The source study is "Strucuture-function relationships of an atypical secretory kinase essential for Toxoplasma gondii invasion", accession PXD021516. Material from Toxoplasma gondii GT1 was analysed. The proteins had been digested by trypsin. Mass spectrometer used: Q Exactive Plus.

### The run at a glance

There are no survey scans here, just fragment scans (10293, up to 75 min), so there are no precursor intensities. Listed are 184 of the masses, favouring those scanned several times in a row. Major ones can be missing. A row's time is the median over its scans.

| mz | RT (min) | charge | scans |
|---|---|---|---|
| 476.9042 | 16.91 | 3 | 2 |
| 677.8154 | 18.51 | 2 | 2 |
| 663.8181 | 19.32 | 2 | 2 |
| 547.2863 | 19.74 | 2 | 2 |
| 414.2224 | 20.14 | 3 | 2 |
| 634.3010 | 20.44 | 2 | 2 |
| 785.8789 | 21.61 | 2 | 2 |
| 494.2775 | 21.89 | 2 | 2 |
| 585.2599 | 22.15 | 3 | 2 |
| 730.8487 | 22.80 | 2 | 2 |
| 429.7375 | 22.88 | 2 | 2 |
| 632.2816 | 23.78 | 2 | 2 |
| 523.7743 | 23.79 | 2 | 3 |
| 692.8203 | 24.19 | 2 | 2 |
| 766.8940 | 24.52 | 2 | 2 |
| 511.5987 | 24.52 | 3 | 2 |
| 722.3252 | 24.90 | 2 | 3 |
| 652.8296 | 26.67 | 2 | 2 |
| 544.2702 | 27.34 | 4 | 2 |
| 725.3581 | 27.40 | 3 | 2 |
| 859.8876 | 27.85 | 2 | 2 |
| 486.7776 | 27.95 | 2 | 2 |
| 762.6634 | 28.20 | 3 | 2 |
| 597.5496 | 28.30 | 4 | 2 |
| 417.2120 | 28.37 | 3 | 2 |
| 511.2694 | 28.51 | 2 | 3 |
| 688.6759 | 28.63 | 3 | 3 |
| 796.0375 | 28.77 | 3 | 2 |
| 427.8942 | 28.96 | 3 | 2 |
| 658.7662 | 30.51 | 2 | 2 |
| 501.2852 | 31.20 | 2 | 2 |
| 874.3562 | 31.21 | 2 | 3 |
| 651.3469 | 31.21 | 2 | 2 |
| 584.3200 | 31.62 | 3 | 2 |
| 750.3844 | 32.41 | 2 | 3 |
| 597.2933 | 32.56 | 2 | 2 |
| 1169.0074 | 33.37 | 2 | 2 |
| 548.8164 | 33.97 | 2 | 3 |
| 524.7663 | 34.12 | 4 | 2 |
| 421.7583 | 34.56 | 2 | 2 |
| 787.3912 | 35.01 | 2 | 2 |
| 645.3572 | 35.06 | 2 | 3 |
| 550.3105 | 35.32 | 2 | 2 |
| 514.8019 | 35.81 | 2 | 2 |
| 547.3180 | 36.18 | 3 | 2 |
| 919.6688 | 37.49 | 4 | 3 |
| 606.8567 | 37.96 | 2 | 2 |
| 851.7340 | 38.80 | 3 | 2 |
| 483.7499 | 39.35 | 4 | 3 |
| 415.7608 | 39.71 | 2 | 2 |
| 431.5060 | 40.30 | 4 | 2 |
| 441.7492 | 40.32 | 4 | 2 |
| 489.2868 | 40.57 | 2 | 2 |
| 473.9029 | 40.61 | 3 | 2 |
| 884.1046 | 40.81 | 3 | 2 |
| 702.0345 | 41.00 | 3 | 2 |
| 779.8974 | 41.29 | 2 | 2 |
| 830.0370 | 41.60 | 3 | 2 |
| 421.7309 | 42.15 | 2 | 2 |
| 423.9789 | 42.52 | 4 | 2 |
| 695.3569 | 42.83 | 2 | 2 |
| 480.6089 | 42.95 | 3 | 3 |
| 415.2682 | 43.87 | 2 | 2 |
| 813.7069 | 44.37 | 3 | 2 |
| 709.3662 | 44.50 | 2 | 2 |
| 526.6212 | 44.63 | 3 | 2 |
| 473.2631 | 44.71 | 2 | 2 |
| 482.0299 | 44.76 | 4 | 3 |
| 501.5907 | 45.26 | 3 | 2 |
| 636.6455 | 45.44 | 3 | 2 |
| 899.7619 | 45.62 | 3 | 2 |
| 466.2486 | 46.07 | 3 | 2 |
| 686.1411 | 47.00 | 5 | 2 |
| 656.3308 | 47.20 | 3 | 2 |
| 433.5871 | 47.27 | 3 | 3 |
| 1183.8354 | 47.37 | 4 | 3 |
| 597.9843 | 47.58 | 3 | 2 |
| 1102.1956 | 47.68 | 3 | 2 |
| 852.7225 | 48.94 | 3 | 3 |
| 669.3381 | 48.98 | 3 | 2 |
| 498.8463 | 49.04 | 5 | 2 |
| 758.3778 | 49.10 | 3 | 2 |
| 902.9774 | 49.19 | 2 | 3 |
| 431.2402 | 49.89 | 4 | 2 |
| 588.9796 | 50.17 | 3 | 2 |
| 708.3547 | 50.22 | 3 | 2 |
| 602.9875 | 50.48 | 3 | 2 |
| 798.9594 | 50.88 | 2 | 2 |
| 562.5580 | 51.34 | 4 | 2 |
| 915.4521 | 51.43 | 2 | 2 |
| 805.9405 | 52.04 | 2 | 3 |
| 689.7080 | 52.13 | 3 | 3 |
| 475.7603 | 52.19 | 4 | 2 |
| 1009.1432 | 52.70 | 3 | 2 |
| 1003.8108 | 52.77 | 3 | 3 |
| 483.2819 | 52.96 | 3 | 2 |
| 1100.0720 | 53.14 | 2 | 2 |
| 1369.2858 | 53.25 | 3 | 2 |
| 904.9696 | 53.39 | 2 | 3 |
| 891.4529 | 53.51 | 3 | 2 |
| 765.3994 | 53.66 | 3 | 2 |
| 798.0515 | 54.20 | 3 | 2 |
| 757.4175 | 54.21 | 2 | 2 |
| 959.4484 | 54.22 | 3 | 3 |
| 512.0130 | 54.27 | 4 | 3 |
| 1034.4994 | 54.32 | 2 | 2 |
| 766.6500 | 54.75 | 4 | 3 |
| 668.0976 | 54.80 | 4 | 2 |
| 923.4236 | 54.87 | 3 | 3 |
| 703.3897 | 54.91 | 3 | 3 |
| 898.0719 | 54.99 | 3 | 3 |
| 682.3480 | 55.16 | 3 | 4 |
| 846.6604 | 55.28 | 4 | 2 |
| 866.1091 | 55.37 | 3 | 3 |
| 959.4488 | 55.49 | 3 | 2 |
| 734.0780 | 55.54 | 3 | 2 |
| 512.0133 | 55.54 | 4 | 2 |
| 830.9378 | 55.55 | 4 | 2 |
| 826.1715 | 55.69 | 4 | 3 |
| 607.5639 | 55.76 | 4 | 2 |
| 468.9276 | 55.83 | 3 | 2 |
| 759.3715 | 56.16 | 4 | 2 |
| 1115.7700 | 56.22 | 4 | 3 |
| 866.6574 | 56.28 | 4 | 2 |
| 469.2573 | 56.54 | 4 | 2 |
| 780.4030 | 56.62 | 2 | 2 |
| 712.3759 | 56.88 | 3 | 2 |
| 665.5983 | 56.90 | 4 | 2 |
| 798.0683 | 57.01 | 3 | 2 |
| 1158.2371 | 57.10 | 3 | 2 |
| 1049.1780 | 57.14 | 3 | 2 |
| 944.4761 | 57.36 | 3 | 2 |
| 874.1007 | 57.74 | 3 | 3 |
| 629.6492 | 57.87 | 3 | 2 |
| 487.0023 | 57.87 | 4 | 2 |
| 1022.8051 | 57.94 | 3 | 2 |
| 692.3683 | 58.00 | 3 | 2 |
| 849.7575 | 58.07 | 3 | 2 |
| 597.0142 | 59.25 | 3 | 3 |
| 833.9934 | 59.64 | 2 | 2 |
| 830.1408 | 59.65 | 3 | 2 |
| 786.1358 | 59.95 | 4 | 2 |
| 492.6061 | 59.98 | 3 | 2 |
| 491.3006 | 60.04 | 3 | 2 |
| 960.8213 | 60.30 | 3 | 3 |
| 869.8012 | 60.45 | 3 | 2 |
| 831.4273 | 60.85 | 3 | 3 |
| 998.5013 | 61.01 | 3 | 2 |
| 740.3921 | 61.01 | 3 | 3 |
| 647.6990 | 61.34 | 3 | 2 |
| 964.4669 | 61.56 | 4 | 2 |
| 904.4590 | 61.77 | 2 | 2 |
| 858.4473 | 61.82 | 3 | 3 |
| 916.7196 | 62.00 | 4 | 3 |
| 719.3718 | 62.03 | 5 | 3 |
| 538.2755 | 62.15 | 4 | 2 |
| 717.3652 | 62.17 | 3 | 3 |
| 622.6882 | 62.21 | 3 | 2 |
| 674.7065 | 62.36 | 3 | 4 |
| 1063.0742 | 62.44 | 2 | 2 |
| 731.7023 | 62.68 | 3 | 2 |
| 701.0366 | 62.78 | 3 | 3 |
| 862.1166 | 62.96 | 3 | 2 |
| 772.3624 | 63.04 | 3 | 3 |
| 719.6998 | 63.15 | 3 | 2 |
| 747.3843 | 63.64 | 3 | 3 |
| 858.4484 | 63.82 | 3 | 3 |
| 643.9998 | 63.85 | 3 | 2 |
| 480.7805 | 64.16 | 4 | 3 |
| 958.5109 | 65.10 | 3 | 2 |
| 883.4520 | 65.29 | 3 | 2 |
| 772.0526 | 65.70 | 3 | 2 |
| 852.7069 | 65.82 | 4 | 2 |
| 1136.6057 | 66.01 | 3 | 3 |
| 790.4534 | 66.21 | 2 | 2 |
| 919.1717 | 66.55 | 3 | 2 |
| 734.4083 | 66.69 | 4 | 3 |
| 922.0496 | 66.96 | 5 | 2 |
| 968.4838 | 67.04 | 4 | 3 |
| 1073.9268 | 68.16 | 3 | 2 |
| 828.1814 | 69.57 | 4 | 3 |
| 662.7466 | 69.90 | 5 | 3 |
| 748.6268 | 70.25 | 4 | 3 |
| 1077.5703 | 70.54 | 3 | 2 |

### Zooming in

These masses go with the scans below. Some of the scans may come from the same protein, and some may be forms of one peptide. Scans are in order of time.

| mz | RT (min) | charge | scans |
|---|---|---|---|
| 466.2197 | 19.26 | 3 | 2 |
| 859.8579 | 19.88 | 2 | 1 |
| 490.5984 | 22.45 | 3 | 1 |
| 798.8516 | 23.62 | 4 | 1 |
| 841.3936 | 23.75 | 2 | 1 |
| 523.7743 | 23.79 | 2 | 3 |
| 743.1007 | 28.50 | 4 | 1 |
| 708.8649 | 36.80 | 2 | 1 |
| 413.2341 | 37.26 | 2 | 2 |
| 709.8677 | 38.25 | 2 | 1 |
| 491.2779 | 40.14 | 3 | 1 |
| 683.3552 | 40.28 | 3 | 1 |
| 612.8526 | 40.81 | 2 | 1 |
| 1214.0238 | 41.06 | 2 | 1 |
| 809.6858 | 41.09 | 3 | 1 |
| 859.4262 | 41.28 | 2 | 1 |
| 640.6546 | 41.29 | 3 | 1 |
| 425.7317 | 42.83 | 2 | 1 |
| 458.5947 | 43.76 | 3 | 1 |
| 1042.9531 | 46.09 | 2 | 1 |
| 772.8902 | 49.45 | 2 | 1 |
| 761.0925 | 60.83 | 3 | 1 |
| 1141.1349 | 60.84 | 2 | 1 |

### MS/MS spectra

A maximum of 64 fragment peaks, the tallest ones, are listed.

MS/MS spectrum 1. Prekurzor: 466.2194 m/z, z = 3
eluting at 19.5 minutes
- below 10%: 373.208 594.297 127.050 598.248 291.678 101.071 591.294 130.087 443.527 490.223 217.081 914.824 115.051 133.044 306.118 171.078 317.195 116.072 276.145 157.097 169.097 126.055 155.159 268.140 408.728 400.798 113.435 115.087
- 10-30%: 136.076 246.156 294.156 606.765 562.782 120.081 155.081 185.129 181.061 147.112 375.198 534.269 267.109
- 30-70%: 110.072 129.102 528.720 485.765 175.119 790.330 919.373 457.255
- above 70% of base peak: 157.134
Likeliest peptide: ALGVHEGNEDEAR (99%)
Fragment assignments:
157.134,a2
110.072,Imm-H
129.102,internal GV-CO
528.720,y9++
175.119,y1
790.330,y7
919.373,y8
246.156,y2
294.156,internal GVH
606.765,y11++
185.129,b2
375.198,y3
267.109,internal HE
598.248,y11-NH3++
490.223,y4
157.097,internal GV

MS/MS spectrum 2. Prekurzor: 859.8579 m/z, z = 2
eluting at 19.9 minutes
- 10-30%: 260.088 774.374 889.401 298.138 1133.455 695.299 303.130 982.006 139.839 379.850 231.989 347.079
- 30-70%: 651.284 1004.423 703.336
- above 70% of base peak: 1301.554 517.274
Likeliest peptide: SDGASPAEDDAGEPASSR (90%)
Fragment assignments:
1301.554,y13
517.274,y5
651.284,y13++
1004.423,y10
703.336,y7
260.088,b3
774.374,y8
889.401,y9
298.138,internal PAE

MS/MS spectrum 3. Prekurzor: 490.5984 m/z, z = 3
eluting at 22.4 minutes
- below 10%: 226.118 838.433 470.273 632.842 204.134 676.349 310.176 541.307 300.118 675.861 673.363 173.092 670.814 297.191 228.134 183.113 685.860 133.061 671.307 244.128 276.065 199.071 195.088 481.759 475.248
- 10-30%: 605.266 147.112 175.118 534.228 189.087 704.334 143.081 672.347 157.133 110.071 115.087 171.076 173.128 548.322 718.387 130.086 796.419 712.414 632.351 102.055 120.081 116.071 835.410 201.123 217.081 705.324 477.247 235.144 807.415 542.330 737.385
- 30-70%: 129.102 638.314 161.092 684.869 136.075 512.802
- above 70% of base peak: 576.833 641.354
Likeliest peptide: TSEGAGVRPLAGAQR (99%)
Fragment assignments:
576.833,y12++
641.354,y13++
161.092,a2
684.869,y14++
512.802,y10++
175.118,y1
189.087,b2
171.076,b2-H2O
548.322,y11++
712.414,y7
632.351,y13-H2O++
102.055,Imm-E
632.842,y13-NH3++
300.118,b3-H2O
675.861,y14-H2O++
228.134,internal AGV

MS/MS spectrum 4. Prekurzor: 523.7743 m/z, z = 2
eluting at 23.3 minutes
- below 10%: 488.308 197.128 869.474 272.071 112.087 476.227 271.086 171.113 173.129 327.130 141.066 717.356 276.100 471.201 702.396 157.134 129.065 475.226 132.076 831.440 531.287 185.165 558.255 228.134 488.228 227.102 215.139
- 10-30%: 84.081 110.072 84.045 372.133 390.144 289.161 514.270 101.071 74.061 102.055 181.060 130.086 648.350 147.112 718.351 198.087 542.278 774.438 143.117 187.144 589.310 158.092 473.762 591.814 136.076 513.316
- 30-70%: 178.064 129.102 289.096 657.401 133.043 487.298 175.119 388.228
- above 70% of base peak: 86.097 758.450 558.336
Likeliest peptide: C[Carbamidomethyl]QTVAVVGGR (99%)
Fragment assignments:
758.450,y8
558.336,y6
289.096,b2
657.401,y7
133.043,a1
487.298,y5
175.119,y1
388.228,y4
84.045,Imm-Q-NH3
372.133,b3-H2O
390.144,b3
289.161,y3
101.071,Imm-Q
74.061,Imm-T
143.117,internal VA-CO
158.092,y1-NH3
869.474,y9-NH3
272.071,b2-NH3
112.087,Imm-R-NH3
271.086,b2-H2O
171.113,internal VA
471.201,b4-H2O

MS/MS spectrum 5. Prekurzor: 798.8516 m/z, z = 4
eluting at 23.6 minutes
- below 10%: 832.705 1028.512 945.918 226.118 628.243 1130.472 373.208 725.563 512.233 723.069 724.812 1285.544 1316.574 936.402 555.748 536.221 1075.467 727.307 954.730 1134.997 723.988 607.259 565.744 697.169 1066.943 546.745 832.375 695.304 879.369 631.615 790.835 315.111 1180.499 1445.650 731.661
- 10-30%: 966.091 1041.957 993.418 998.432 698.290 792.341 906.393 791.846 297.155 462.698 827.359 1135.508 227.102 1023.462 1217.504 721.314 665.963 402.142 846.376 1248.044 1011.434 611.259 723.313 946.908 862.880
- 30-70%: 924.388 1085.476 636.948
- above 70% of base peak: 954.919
Likeliest peptide: APQPGC[Carbamidomethyl]SPEVSSSPSAAHEVSHGGSANAC[Carbamidomethyl]NSR (90%); else PAQPGC[Carbamidomethyl]SPEVSSSPSAAHEVSHGGSANAC[Carbamidomethyl]NSR (5%)
The order of two neighbouring residues is in doubt.
Fragment assignments (best match):
954.919,y19++
924.388,b9
1085.476,y22++
636.948,y19+++
966.091,y29+++
1041.957,y21++
993.418,y10
998.432,y20++
698.290,b7
792.341,y7
906.393,y18++
791.846,y15++
297.155,b3
827.359,y16++
227.102,internal PE
1023.462,b10
1217.504,y12
721.314,y6
665.963,y20+++
402.142,internal PGC[Carbamidomethyl]S
1248.044,y25++
611.259,b6
723.313,y14++
862.880,y17++
832.705,y25+++ iso1
945.918,y19-H2O++
226.118,internal PQ
628.243,internal PGC[Carbamidomethyl]SPE
1130.472,y11
724.812,y29++++
1316.574,y13
936.402,y9
536.221,y4
1134.997,y23++
723.988,y22+++
607.259,y5
565.744,y11++
832.375,y25+++
879.369,y8
315.111,internal PGC[Carbamidomethyl]
1180.499,b12-NH3

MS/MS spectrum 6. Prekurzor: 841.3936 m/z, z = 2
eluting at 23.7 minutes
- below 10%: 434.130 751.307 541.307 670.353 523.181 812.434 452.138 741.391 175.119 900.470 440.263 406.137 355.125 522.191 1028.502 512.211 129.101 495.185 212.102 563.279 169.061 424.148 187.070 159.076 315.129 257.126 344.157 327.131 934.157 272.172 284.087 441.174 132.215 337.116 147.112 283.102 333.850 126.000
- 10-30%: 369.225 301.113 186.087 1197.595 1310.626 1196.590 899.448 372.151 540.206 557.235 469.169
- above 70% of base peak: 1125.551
Likeliest peptide: GQDANAPESAAETAPPR (99%)
Fragment assignments:
1125.551,y11
369.225,y3
301.113,b3
186.087,b2
1197.595,y12 iso1
1310.626,y13
1196.590,y12
899.448,y9
372.151,b4
540.206,b6-NH3
557.235,b6
469.169,b5-NH3
541.307,y5
670.353,y6
812.434,y8
741.391,y7
175.119,y1
440.263,y4
355.125,b4-NH3
1028.502,y10
563.279,y11++
169.061,b2-NH3
187.070,internal DA
159.076,internal SA
315.129,internal QDA
257.126,internal ANA
344.157,a4
272.172,y2
284.087,b3-NH3
283.102,b3-H2O

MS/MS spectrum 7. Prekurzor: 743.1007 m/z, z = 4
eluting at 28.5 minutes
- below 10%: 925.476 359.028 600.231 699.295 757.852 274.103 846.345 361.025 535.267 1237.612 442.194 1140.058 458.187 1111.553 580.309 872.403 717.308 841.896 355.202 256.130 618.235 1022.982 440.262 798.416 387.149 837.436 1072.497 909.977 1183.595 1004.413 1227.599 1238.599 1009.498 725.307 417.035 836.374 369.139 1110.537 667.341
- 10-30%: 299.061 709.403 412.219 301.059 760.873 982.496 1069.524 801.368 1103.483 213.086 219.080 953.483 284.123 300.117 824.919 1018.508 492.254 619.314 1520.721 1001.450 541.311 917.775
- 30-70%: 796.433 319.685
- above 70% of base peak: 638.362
Likeliest peptide: MSPDSSSGSVESAVKPGEPASGESAPTGHVK (90%)
Fragment assignments:
638.362,y6
796.433,y8
319.685,y6++
709.403,y7
412.219,internal KPGE
760.873,y16++
982.496,y10
1069.524,y11
213.086,internal PD
219.080,b2
953.483,y20++
284.123,internal PGE
300.117,internal SPD
824.919,y17++
492.254,internal PTGHV
619.314,y13++
1520.721,y16
541.311,y5
917.775,y29+++
925.476,y9
274.103,internal SGE
535.267,y11++
1237.612,y13
442.194,internal PASGE
355.202,y7++
256.130,internal PAS
440.262,y4
387.149,internal SPDS
909.977,y19++
1009.498,y21-NH3++

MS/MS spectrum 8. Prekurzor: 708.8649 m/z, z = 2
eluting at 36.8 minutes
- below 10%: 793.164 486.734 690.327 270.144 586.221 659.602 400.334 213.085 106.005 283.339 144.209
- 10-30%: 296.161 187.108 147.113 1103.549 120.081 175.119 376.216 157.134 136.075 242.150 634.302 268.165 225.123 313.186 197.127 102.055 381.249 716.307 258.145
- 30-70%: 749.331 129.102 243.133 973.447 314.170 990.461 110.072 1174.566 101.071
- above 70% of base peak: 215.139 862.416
Likeliest peptide: ELALQIDEETQK (99%)
Fragment assignments:
215.139,a2
862.416,y7
749.331,y6
129.102,y1-H2O
243.133,b2
973.447,y8-NH3
314.170,b3
990.461,y8
101.071,Imm-Q
296.161,b3-H2O
147.113,y1
1103.549,y9
376.216,y3
242.150,internal LQ
634.302,y5
225.123,b2-H2O
313.186,internal ALQ
102.055,a1
258.145,y2-NH3
486.734,y8-H2O++

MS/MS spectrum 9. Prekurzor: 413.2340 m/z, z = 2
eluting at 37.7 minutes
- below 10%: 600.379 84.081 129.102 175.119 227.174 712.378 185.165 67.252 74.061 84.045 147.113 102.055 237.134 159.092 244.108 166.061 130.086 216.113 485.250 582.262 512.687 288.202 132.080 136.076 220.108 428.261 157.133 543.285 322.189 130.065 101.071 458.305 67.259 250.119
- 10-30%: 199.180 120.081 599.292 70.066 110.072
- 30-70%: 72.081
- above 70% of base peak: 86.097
Likeliest peptide: LLHASER (80%)
Fragment assignments:
86.097,Imm-L/I
199.180,a2
599.292,y5
110.072,Imm-H
175.119,y1
227.174,b2
712.378,y6
84.045,Imm-E-H2O
102.055,Imm-E
582.262,y5-NH3
322.189,internal LHA

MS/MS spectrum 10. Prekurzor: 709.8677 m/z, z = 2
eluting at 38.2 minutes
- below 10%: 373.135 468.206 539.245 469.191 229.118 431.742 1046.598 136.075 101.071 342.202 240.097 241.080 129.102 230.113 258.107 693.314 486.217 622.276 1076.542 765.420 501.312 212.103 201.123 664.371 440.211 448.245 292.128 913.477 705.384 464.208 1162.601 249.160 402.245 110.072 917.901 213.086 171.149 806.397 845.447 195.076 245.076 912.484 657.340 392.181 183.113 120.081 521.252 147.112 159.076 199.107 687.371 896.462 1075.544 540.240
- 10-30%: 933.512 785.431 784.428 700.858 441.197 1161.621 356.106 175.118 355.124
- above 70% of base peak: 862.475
Likeliest peptide: QEDLAPTYVNIR (99%)
Fragment assignments:
862.475,y7
933.512,y8
700.858,precursor-H2O++
1161.621,y10
356.106,b3-NH3
175.118,y1
355.124,b3-H2O
373.135,b3
468.206,b4-H2O
539.245,b5-H2O
469.191,b4-NH3
229.118,internal DL
431.742,y7++
1046.598,y9
136.075,Imm-Y
101.071,a1
240.097,b2-H2O
241.080,b2-NH3
230.113,a2
258.107,b2
486.217,b4
765.420,y6
501.312,y4
201.123,internal DL-CO
664.371,y5
402.245,y3
845.447,y7-NH3
245.076,internal ED
199.107,internal PT
Apparently also in the isolation window: LPGHSGSVNDVC[Carbamidomethyl]FHPTEPVIASASSDR [z=4] - y4 464.208, y6 622.276, y7 693.314, y8 806.397

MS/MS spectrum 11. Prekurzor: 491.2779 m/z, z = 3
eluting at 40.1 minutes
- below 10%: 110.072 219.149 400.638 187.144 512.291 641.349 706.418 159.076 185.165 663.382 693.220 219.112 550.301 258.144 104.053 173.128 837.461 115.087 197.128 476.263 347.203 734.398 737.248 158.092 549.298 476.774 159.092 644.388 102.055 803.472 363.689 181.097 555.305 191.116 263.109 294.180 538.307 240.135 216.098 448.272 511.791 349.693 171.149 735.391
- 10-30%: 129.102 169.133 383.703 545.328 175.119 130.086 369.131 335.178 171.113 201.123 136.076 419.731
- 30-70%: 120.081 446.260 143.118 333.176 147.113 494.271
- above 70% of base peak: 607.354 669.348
Likeliest peptide: MGRPLNPVLFTAR (99%)
Fragment assignments:
607.354,y5
669.348,b6
120.081,Imm-F
494.271,y4
169.133,internal PV-CO
383.703,b7++
175.119,y1
335.178,b6++
641.349,a6
706.418,y6
104.053,Imm-M
197.128,internal PV
476.263,y4-H2O
347.203,y3
158.092,y1-NH3
803.472,y7
555.305,b5

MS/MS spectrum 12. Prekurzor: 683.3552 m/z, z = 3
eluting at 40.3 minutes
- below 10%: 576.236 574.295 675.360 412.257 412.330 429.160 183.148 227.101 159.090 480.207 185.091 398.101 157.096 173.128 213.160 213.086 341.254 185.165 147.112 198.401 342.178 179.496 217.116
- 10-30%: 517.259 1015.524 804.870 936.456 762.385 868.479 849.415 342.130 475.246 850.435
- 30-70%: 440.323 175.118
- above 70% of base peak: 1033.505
Likeliest peptide: KLVVPEDSFPSSSSLYHR (99%)
Fragment assignments:
1033.505,y9
440.323,b4
175.118,y1
517.259,y9++
804.870,y14++
936.456,y8
762.385,y6
868.479,b8
849.415,y7
342.130,internal PED
475.246,y3
675.360,y5
412.330,a4
429.160,internal PEDS
227.101,internal PE
185.091,internal PS
157.096,internal PS-CO
213.160,internal LV
341.254,b3
185.165,internal LV-CO

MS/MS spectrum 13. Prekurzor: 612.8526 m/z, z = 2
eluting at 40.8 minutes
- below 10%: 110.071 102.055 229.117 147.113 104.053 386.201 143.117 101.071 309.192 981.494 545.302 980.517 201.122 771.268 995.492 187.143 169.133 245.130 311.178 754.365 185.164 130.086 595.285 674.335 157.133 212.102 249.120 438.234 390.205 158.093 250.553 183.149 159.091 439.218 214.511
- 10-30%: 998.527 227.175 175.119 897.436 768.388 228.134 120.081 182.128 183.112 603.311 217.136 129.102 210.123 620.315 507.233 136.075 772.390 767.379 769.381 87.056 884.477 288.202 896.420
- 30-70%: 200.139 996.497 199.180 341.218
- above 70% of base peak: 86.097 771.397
Likeliest peptide: LLNLPEQELR (99%)
Fragment assignments:
86.097,Imm-L/I
771.397,y6
199.180,a2
341.218,b3
998.527,y8
227.175,b2
175.119,y1
87.056,Imm-N
884.477,y7
288.202,y2
102.055,Imm-E
386.201,y6++
101.071,Imm-Q
981.494,y8-NH3
545.302,y4
980.517,y8-H2O
754.365,y6-NH3
674.335,y5
158.093,y1-NH3
Apparently also in the isolation window: QVVEFISNMR [z=2] - b2 228.134, y4 507.233, b5 603.311, y5 620.315, y8 995.492

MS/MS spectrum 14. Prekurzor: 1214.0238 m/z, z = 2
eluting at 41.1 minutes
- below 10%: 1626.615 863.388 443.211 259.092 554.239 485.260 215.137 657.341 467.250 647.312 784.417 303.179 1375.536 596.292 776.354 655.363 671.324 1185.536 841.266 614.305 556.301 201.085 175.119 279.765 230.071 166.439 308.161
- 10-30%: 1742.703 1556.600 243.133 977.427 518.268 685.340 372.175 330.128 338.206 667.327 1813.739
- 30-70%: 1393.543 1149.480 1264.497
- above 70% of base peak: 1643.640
Likeliest peptide: ELLEEAVSYEDGDNSEESQQR (99%)
Fragment assignments:
1643.640,y14
1393.543,y12
1149.480,y10
1264.497,y11
1742.703,y15
1556.600,y13
243.133,b2
977.427,y8
518.268,y4
685.340,b6
372.175,internal LEE
330.128,internal EEA
338.206,b3-H2O
667.327,b6-H2O
1813.739,y16
1626.615,y14-NH3
863.388,y7
443.211,internal LEEA
259.092,internal EE
485.260,b4
215.137,a2
657.341,a6
467.250,b4-H2O
647.312,y5
784.417,b7
303.179,y2
1375.536,y12-H2O
596.292,b5-H2O
776.354,y6
614.305,b5
201.085,internal EA
175.119,y1

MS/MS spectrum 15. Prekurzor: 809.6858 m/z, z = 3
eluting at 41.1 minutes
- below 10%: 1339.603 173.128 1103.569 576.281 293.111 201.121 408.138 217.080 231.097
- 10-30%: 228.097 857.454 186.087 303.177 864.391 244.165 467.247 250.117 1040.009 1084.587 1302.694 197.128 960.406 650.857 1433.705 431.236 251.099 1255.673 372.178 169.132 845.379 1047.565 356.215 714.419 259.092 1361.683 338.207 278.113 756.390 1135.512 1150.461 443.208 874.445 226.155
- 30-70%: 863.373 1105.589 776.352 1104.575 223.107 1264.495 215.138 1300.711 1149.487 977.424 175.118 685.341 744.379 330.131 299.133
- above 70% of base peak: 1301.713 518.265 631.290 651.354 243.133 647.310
The same neutral mass as scan 14, in a different charge state and at about the same time. The peaks in common include scan 14's y2, y4, y5, y6, y7, y8, y10 and y11.
Likeliest peptide: ELLEEAVSYEDGDNSEESQQR (99%)
Fragment assignments:
518.265,y4
243.133,b2
647.310,y5
863.373,y7
776.352,y6
1264.495,y11
215.138,a2
1149.487,y10
977.424,y8
175.118,y1
685.341,b6
330.131,internal EEA
303.177,y2
467.247,b4-H2O
960.406,y8-NH3
431.236,y3
372.178,internal LEE
845.379,y7-H2O
356.215,b3
259.092,internal EE
338.207,b3-H2O
293.111,internal YE
408.138,internal YED
217.080,internal SE
231.097,internal EE-CO

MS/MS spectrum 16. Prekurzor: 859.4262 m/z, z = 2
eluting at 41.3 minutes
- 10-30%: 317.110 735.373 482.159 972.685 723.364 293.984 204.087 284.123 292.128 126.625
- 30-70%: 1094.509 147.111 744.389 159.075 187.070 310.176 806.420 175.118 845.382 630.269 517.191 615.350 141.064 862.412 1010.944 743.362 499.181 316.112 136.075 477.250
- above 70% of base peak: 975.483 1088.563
Likeliest peptide: SNDEALILQQEMQAK (99%)
Fragment assignments:
975.483,y8
1088.563,y9
147.111,y1
845.382,y7-NH3
630.269,b6
517.191,b5
862.412,y7
743.362,b7
499.181,b5-H2O
316.112,internal DEA
477.250,y4
317.110,b3

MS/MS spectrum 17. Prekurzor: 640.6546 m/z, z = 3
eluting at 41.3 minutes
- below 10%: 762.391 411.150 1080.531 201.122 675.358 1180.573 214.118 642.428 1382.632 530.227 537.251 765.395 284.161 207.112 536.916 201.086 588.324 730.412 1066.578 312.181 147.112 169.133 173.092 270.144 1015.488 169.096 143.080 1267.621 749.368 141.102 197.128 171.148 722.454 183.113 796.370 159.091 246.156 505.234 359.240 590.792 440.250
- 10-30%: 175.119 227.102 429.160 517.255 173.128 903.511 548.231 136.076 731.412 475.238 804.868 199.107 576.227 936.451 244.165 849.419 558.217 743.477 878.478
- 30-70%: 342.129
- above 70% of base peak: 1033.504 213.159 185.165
Compared with scan 12, the neutral mass is about 128.10 Da lighter. The peaks in common include scan 12's y3, y5, y6, y7, y8, y9, y9++ and y14++.
Likeliest peptide: LVVPEDSFPSSSSLYHR (99%)
Fragment assignments:
1033.504,y9
213.159,b2
185.165,a2
342.129,internal PED
175.119,y1
227.102,internal PE
429.160,internal PEDS
517.255,y9++
173.128,internal SL-CO
136.076,Imm-Y
475.238,y3
804.868,y14++
199.107,internal PE-CO
576.227,internal PEDSF
936.451,y8
849.419,y7
762.391,y6
201.122,internal SL
675.358,y5
1180.573,y10
1382.632,y12
537.251,y14+++ iso1
536.916,y14+++
588.324,y4
312.181,y2
169.133,internal VP-CO
1015.488,y9-H2O
197.128,internal VP
183.113,internal SL-H2O
590.792,y10++

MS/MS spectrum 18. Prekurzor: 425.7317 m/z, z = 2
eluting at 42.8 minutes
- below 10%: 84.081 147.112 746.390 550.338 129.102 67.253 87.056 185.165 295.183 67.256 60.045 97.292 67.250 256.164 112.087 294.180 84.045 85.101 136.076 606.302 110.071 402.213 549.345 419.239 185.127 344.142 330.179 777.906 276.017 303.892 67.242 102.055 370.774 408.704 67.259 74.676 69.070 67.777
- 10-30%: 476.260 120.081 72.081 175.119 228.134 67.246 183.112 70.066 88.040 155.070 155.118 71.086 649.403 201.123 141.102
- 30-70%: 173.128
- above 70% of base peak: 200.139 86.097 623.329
Likeliest peptide: NIFGPFR (60%)
Fragment assignments:
200.139,a2
86.097,Imm-L/I
623.329,y5
476.260,y4
120.081,Imm-F
175.119,y1
228.134,b2
70.066,Imm-P
87.056,a1
112.087,Imm-R-NH3
606.302,y5-NH3
402.213,y3-NH3
419.239,y3

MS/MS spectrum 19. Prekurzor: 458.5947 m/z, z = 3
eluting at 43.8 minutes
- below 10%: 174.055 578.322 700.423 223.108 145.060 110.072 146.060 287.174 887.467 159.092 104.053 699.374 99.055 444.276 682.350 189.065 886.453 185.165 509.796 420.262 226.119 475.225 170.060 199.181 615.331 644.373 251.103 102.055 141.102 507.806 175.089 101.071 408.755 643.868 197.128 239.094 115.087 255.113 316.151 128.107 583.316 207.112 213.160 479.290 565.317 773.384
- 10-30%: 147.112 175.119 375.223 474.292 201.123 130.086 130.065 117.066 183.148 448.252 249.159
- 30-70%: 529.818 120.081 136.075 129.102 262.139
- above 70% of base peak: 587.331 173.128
Likeliest peptide: SLDTTRLEGLLR (95%)
Fragment assignments:
587.331,y10++
173.128,a2
529.818,y9++
175.119,y1
201.123,b2
578.322,y10-H2O++
700.423,y6
420.262,y7-NH3++
644.373,y11++ iso1
102.055,Imm-E
643.868,y11++
316.151,b3
479.290,y8++

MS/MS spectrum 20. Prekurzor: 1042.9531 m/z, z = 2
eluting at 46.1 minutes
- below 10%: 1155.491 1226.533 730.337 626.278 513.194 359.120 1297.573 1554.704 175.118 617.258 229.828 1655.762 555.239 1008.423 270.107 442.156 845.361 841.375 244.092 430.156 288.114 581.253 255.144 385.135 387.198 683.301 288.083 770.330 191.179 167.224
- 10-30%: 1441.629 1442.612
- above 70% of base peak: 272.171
Likeliest peptide: AGDDATLGSAAFYDIDDDPR (99%)
Fragment assignments:
272.171,y2
1441.629,y13
1155.491,y9
1226.533,y10
730.337,y6
626.278,b7-H2O
513.194,b6-H2O
359.120,b4
1297.573,y11
1554.704,y14
175.118,y1
617.258,y5
1655.762,y15
1008.423,y8
845.361,y7
841.375,b10-H2O
244.092,b3
430.156,b5
255.144,y2-NH3
387.198,y3
683.301,b8-H2O
288.083,internal GDD
770.330,b9-H2O

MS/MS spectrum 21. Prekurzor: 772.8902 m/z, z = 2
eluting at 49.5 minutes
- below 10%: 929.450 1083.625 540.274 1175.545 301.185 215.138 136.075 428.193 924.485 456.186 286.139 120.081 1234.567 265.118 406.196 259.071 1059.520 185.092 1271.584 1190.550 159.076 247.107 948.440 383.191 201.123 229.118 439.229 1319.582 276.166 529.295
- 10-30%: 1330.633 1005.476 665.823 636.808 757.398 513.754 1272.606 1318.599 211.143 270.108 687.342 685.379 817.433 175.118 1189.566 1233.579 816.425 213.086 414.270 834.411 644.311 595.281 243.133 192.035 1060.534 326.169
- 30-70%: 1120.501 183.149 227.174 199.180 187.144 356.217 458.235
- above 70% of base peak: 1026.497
Likeliest peptide: ILEYPGDLWPGER (99%)
Fragment assignments:
1026.497,y9
227.174,b2
199.180,a2
356.217,b3
458.235,y4
757.398,y6
513.754,y9++
1318.599,y11
270.108,internal PGD
175.118,y1
1189.566,y10
644.311,y5
595.281,y10++
929.450,y8
136.075,Imm-Y
286.139,internal GDL
406.196,internal LEY
383.191,internal PGDL

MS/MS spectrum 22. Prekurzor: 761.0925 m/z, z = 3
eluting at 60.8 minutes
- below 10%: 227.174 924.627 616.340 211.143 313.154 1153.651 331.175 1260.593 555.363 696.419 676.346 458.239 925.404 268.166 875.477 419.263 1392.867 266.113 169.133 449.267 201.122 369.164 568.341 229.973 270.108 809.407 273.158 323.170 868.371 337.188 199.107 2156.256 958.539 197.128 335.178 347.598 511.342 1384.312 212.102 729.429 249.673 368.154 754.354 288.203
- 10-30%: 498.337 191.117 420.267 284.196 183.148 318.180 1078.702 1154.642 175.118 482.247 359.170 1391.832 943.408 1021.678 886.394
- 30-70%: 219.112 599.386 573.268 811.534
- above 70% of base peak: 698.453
Likeliest peptide: FAVPGGFVDPTDGPLIVTPILR (99%)
Fragment assignments:
698.453,y6
219.112,b2
599.386,y5
573.268,internal PGGFVD
811.534,y7
498.337,y4
191.117,a2
183.148,internal PL-CO
318.180,b3
1078.702,y10
175.118,y1
359.170,internal PGGF
1391.832,y13
1021.678,y9
227.174,internal LI
924.627,y8
211.143,internal PL
1260.593,b13
696.419,y13++
676.346,b7
458.239,internal PGGFV
268.166,internal AVP
169.133,internal VP-CO
201.122,internal VT
270.108,internal DGP
199.107,internal PT
197.128,internal VP
511.342,y9++
212.102,internal PGG
249.673,y4++
288.203,y2

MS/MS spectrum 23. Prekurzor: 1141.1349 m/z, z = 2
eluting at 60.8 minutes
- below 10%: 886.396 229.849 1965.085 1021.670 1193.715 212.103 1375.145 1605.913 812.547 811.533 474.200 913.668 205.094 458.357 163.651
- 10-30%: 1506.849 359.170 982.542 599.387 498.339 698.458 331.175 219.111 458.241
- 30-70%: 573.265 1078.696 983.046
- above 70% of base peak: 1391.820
Same neutral mass as scan 22, in a different charge state and at about the same time. The peaks in common include scan 22's b2, y4, y5, y6, y7, y9, y10 and y13.
Likeliest peptide: FAVPGGFVDPTDGPLIVTPILR (99%)
Fragment assignments:
1391.820,y13
573.265,internal PGGFVD
1078.696,y10
983.046,y19++ iso1
1506.849,y14
359.170,internal PGGF
982.542,y19++
599.387,y5
498.339,y4
698.458,y6
219.111,b2
458.241,internal PGGFV
1021.670,y9
1193.715,y11
212.103,internal PGG
1605.913,y15
811.533,y7
205.094,internal GF

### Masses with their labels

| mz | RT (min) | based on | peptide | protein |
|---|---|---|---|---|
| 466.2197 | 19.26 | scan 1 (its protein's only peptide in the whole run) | ALGVHEGNEDEAR | DEAD/DEAH box helicase domain-containing protein (S7UMZ2) (rests on one peptide) |
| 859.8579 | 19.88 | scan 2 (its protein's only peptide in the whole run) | SDGASPAEDDAGEPASSR | CBF/Mak21 family protein (S7VSW5) (rests on one peptide) |
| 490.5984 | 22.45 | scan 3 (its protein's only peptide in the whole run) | TSEGAGVRPLAGAQR | Translation initiation factor eIF2B subunit beta (S7USK5) (rests on one peptide) |
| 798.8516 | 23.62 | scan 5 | APQPGC[Carbamidomethyl]SPEVSSSPSAAHEVSHGGSANAC[Carbamidomethyl]NSR | Uncharacterized protein (A0A125YY67) |
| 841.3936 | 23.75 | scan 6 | GQDANAPESAAETAPPR | Uncharacterized protein (A0A125YY67) |
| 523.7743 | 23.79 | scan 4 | C[Carbamidomethyl]QTVAVVGGR | RNA helicase (S7VTJ1) |
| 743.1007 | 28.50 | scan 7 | MSPDSSSGSVESAVKPGEPASGESAPTGHVK | Uncharacterized protein (A0A125YY67) |
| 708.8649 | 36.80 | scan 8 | ELALQIDEETQK | RNA helicase (S7VTJ1) |
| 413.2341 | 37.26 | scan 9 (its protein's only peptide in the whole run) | LLHASER (uncertain) | Uncharacterized protein (S7WEU1), if the peptide is right (rests on one peptide) |
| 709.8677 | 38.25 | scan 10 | QEDLAPTYVNIR | Nudix-type motif 9 isoform a family protein (S7V1E9) |
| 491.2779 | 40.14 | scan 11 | MGRPLNPVLFTAR | Nudix-type motif 9 isoform a family protein (S7V1E9) |
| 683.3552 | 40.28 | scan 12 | KLVVPEDSFPSSSSLYHR | Nudix-type motif 9 isoform a family protein (S7V1E9) |
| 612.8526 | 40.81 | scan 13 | LLNLPEQELR | RNA helicase (S7VTJ1) |
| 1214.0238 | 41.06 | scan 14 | ELLEEAVSYEDGDNSEESQQR | Nudix-type motif 9 isoform a family protein (S7V1E9) |
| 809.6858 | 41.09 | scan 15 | ELLEEAVSYEDGDNSEESQQR | Nudix-type motif 9 isoform a family protein (S7V1E9) |
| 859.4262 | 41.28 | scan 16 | SNDEALILQQEMQAK | RNA helicase (S7VTJ1) |
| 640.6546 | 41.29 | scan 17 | LVVPEDSFPSSSSLYHR | Nudix-type motif 9 isoform a family protein (S7V1E9) |
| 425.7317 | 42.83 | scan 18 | NIFGPFR (uncertain) | Nudix-type motif 9 isoform a family protein (S7V1E9), if the peptide is right |
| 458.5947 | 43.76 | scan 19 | SLDTTRLEGLLR | Nudix-type motif 9 isoform a family protein (S7V1E9) |
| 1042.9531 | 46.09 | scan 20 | AGDDATLGSAAFYDIDDDPR | Nudix-type motif 9 isoform a family protein (S7V1E9) |
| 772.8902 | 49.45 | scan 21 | ILEYPGDLWPGER | Nudix-type motif 9 isoform a family protein (S7V1E9) |
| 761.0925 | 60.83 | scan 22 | FAVPGGFVDPTDGPLIVTPILR | Nudix-type motif 9 isoform a family protein (S7V1E9) |
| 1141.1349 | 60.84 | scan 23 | FAVPGGFVDPTDGPLIVTPILR | Nudix-type motif 9 isoform a family protein (S7V1E9) |

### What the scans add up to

- Scans 4, 8, 13 and 16: 4 peptides of RNA helicase (TGGT1_298020, S7VTJ1). These scans cover residues 555-564, 824-835, 842-851 and 922-936 of its 1158 residues.
- Scans 5, 6 and 7: 3 peptides of Uncharacterized protein (TGGT1_307810, A0A125YY67). These scans cover residues 27-57, 212-243 and 273-289 of its 433 residues.
- Scans 10, 11, 12, 14, 15, 17, 19, 20, 21, 22 and 23: 9 peptides of Nudix-type motif 9 isoform a family protein (TGGT1_247220, S7V1E9). These scans cover residues 102-119, 139-150, 157-169, 209-220, 287-299, 367-409 and 484-503 of its 546 residues. Scan 18 may belong here too.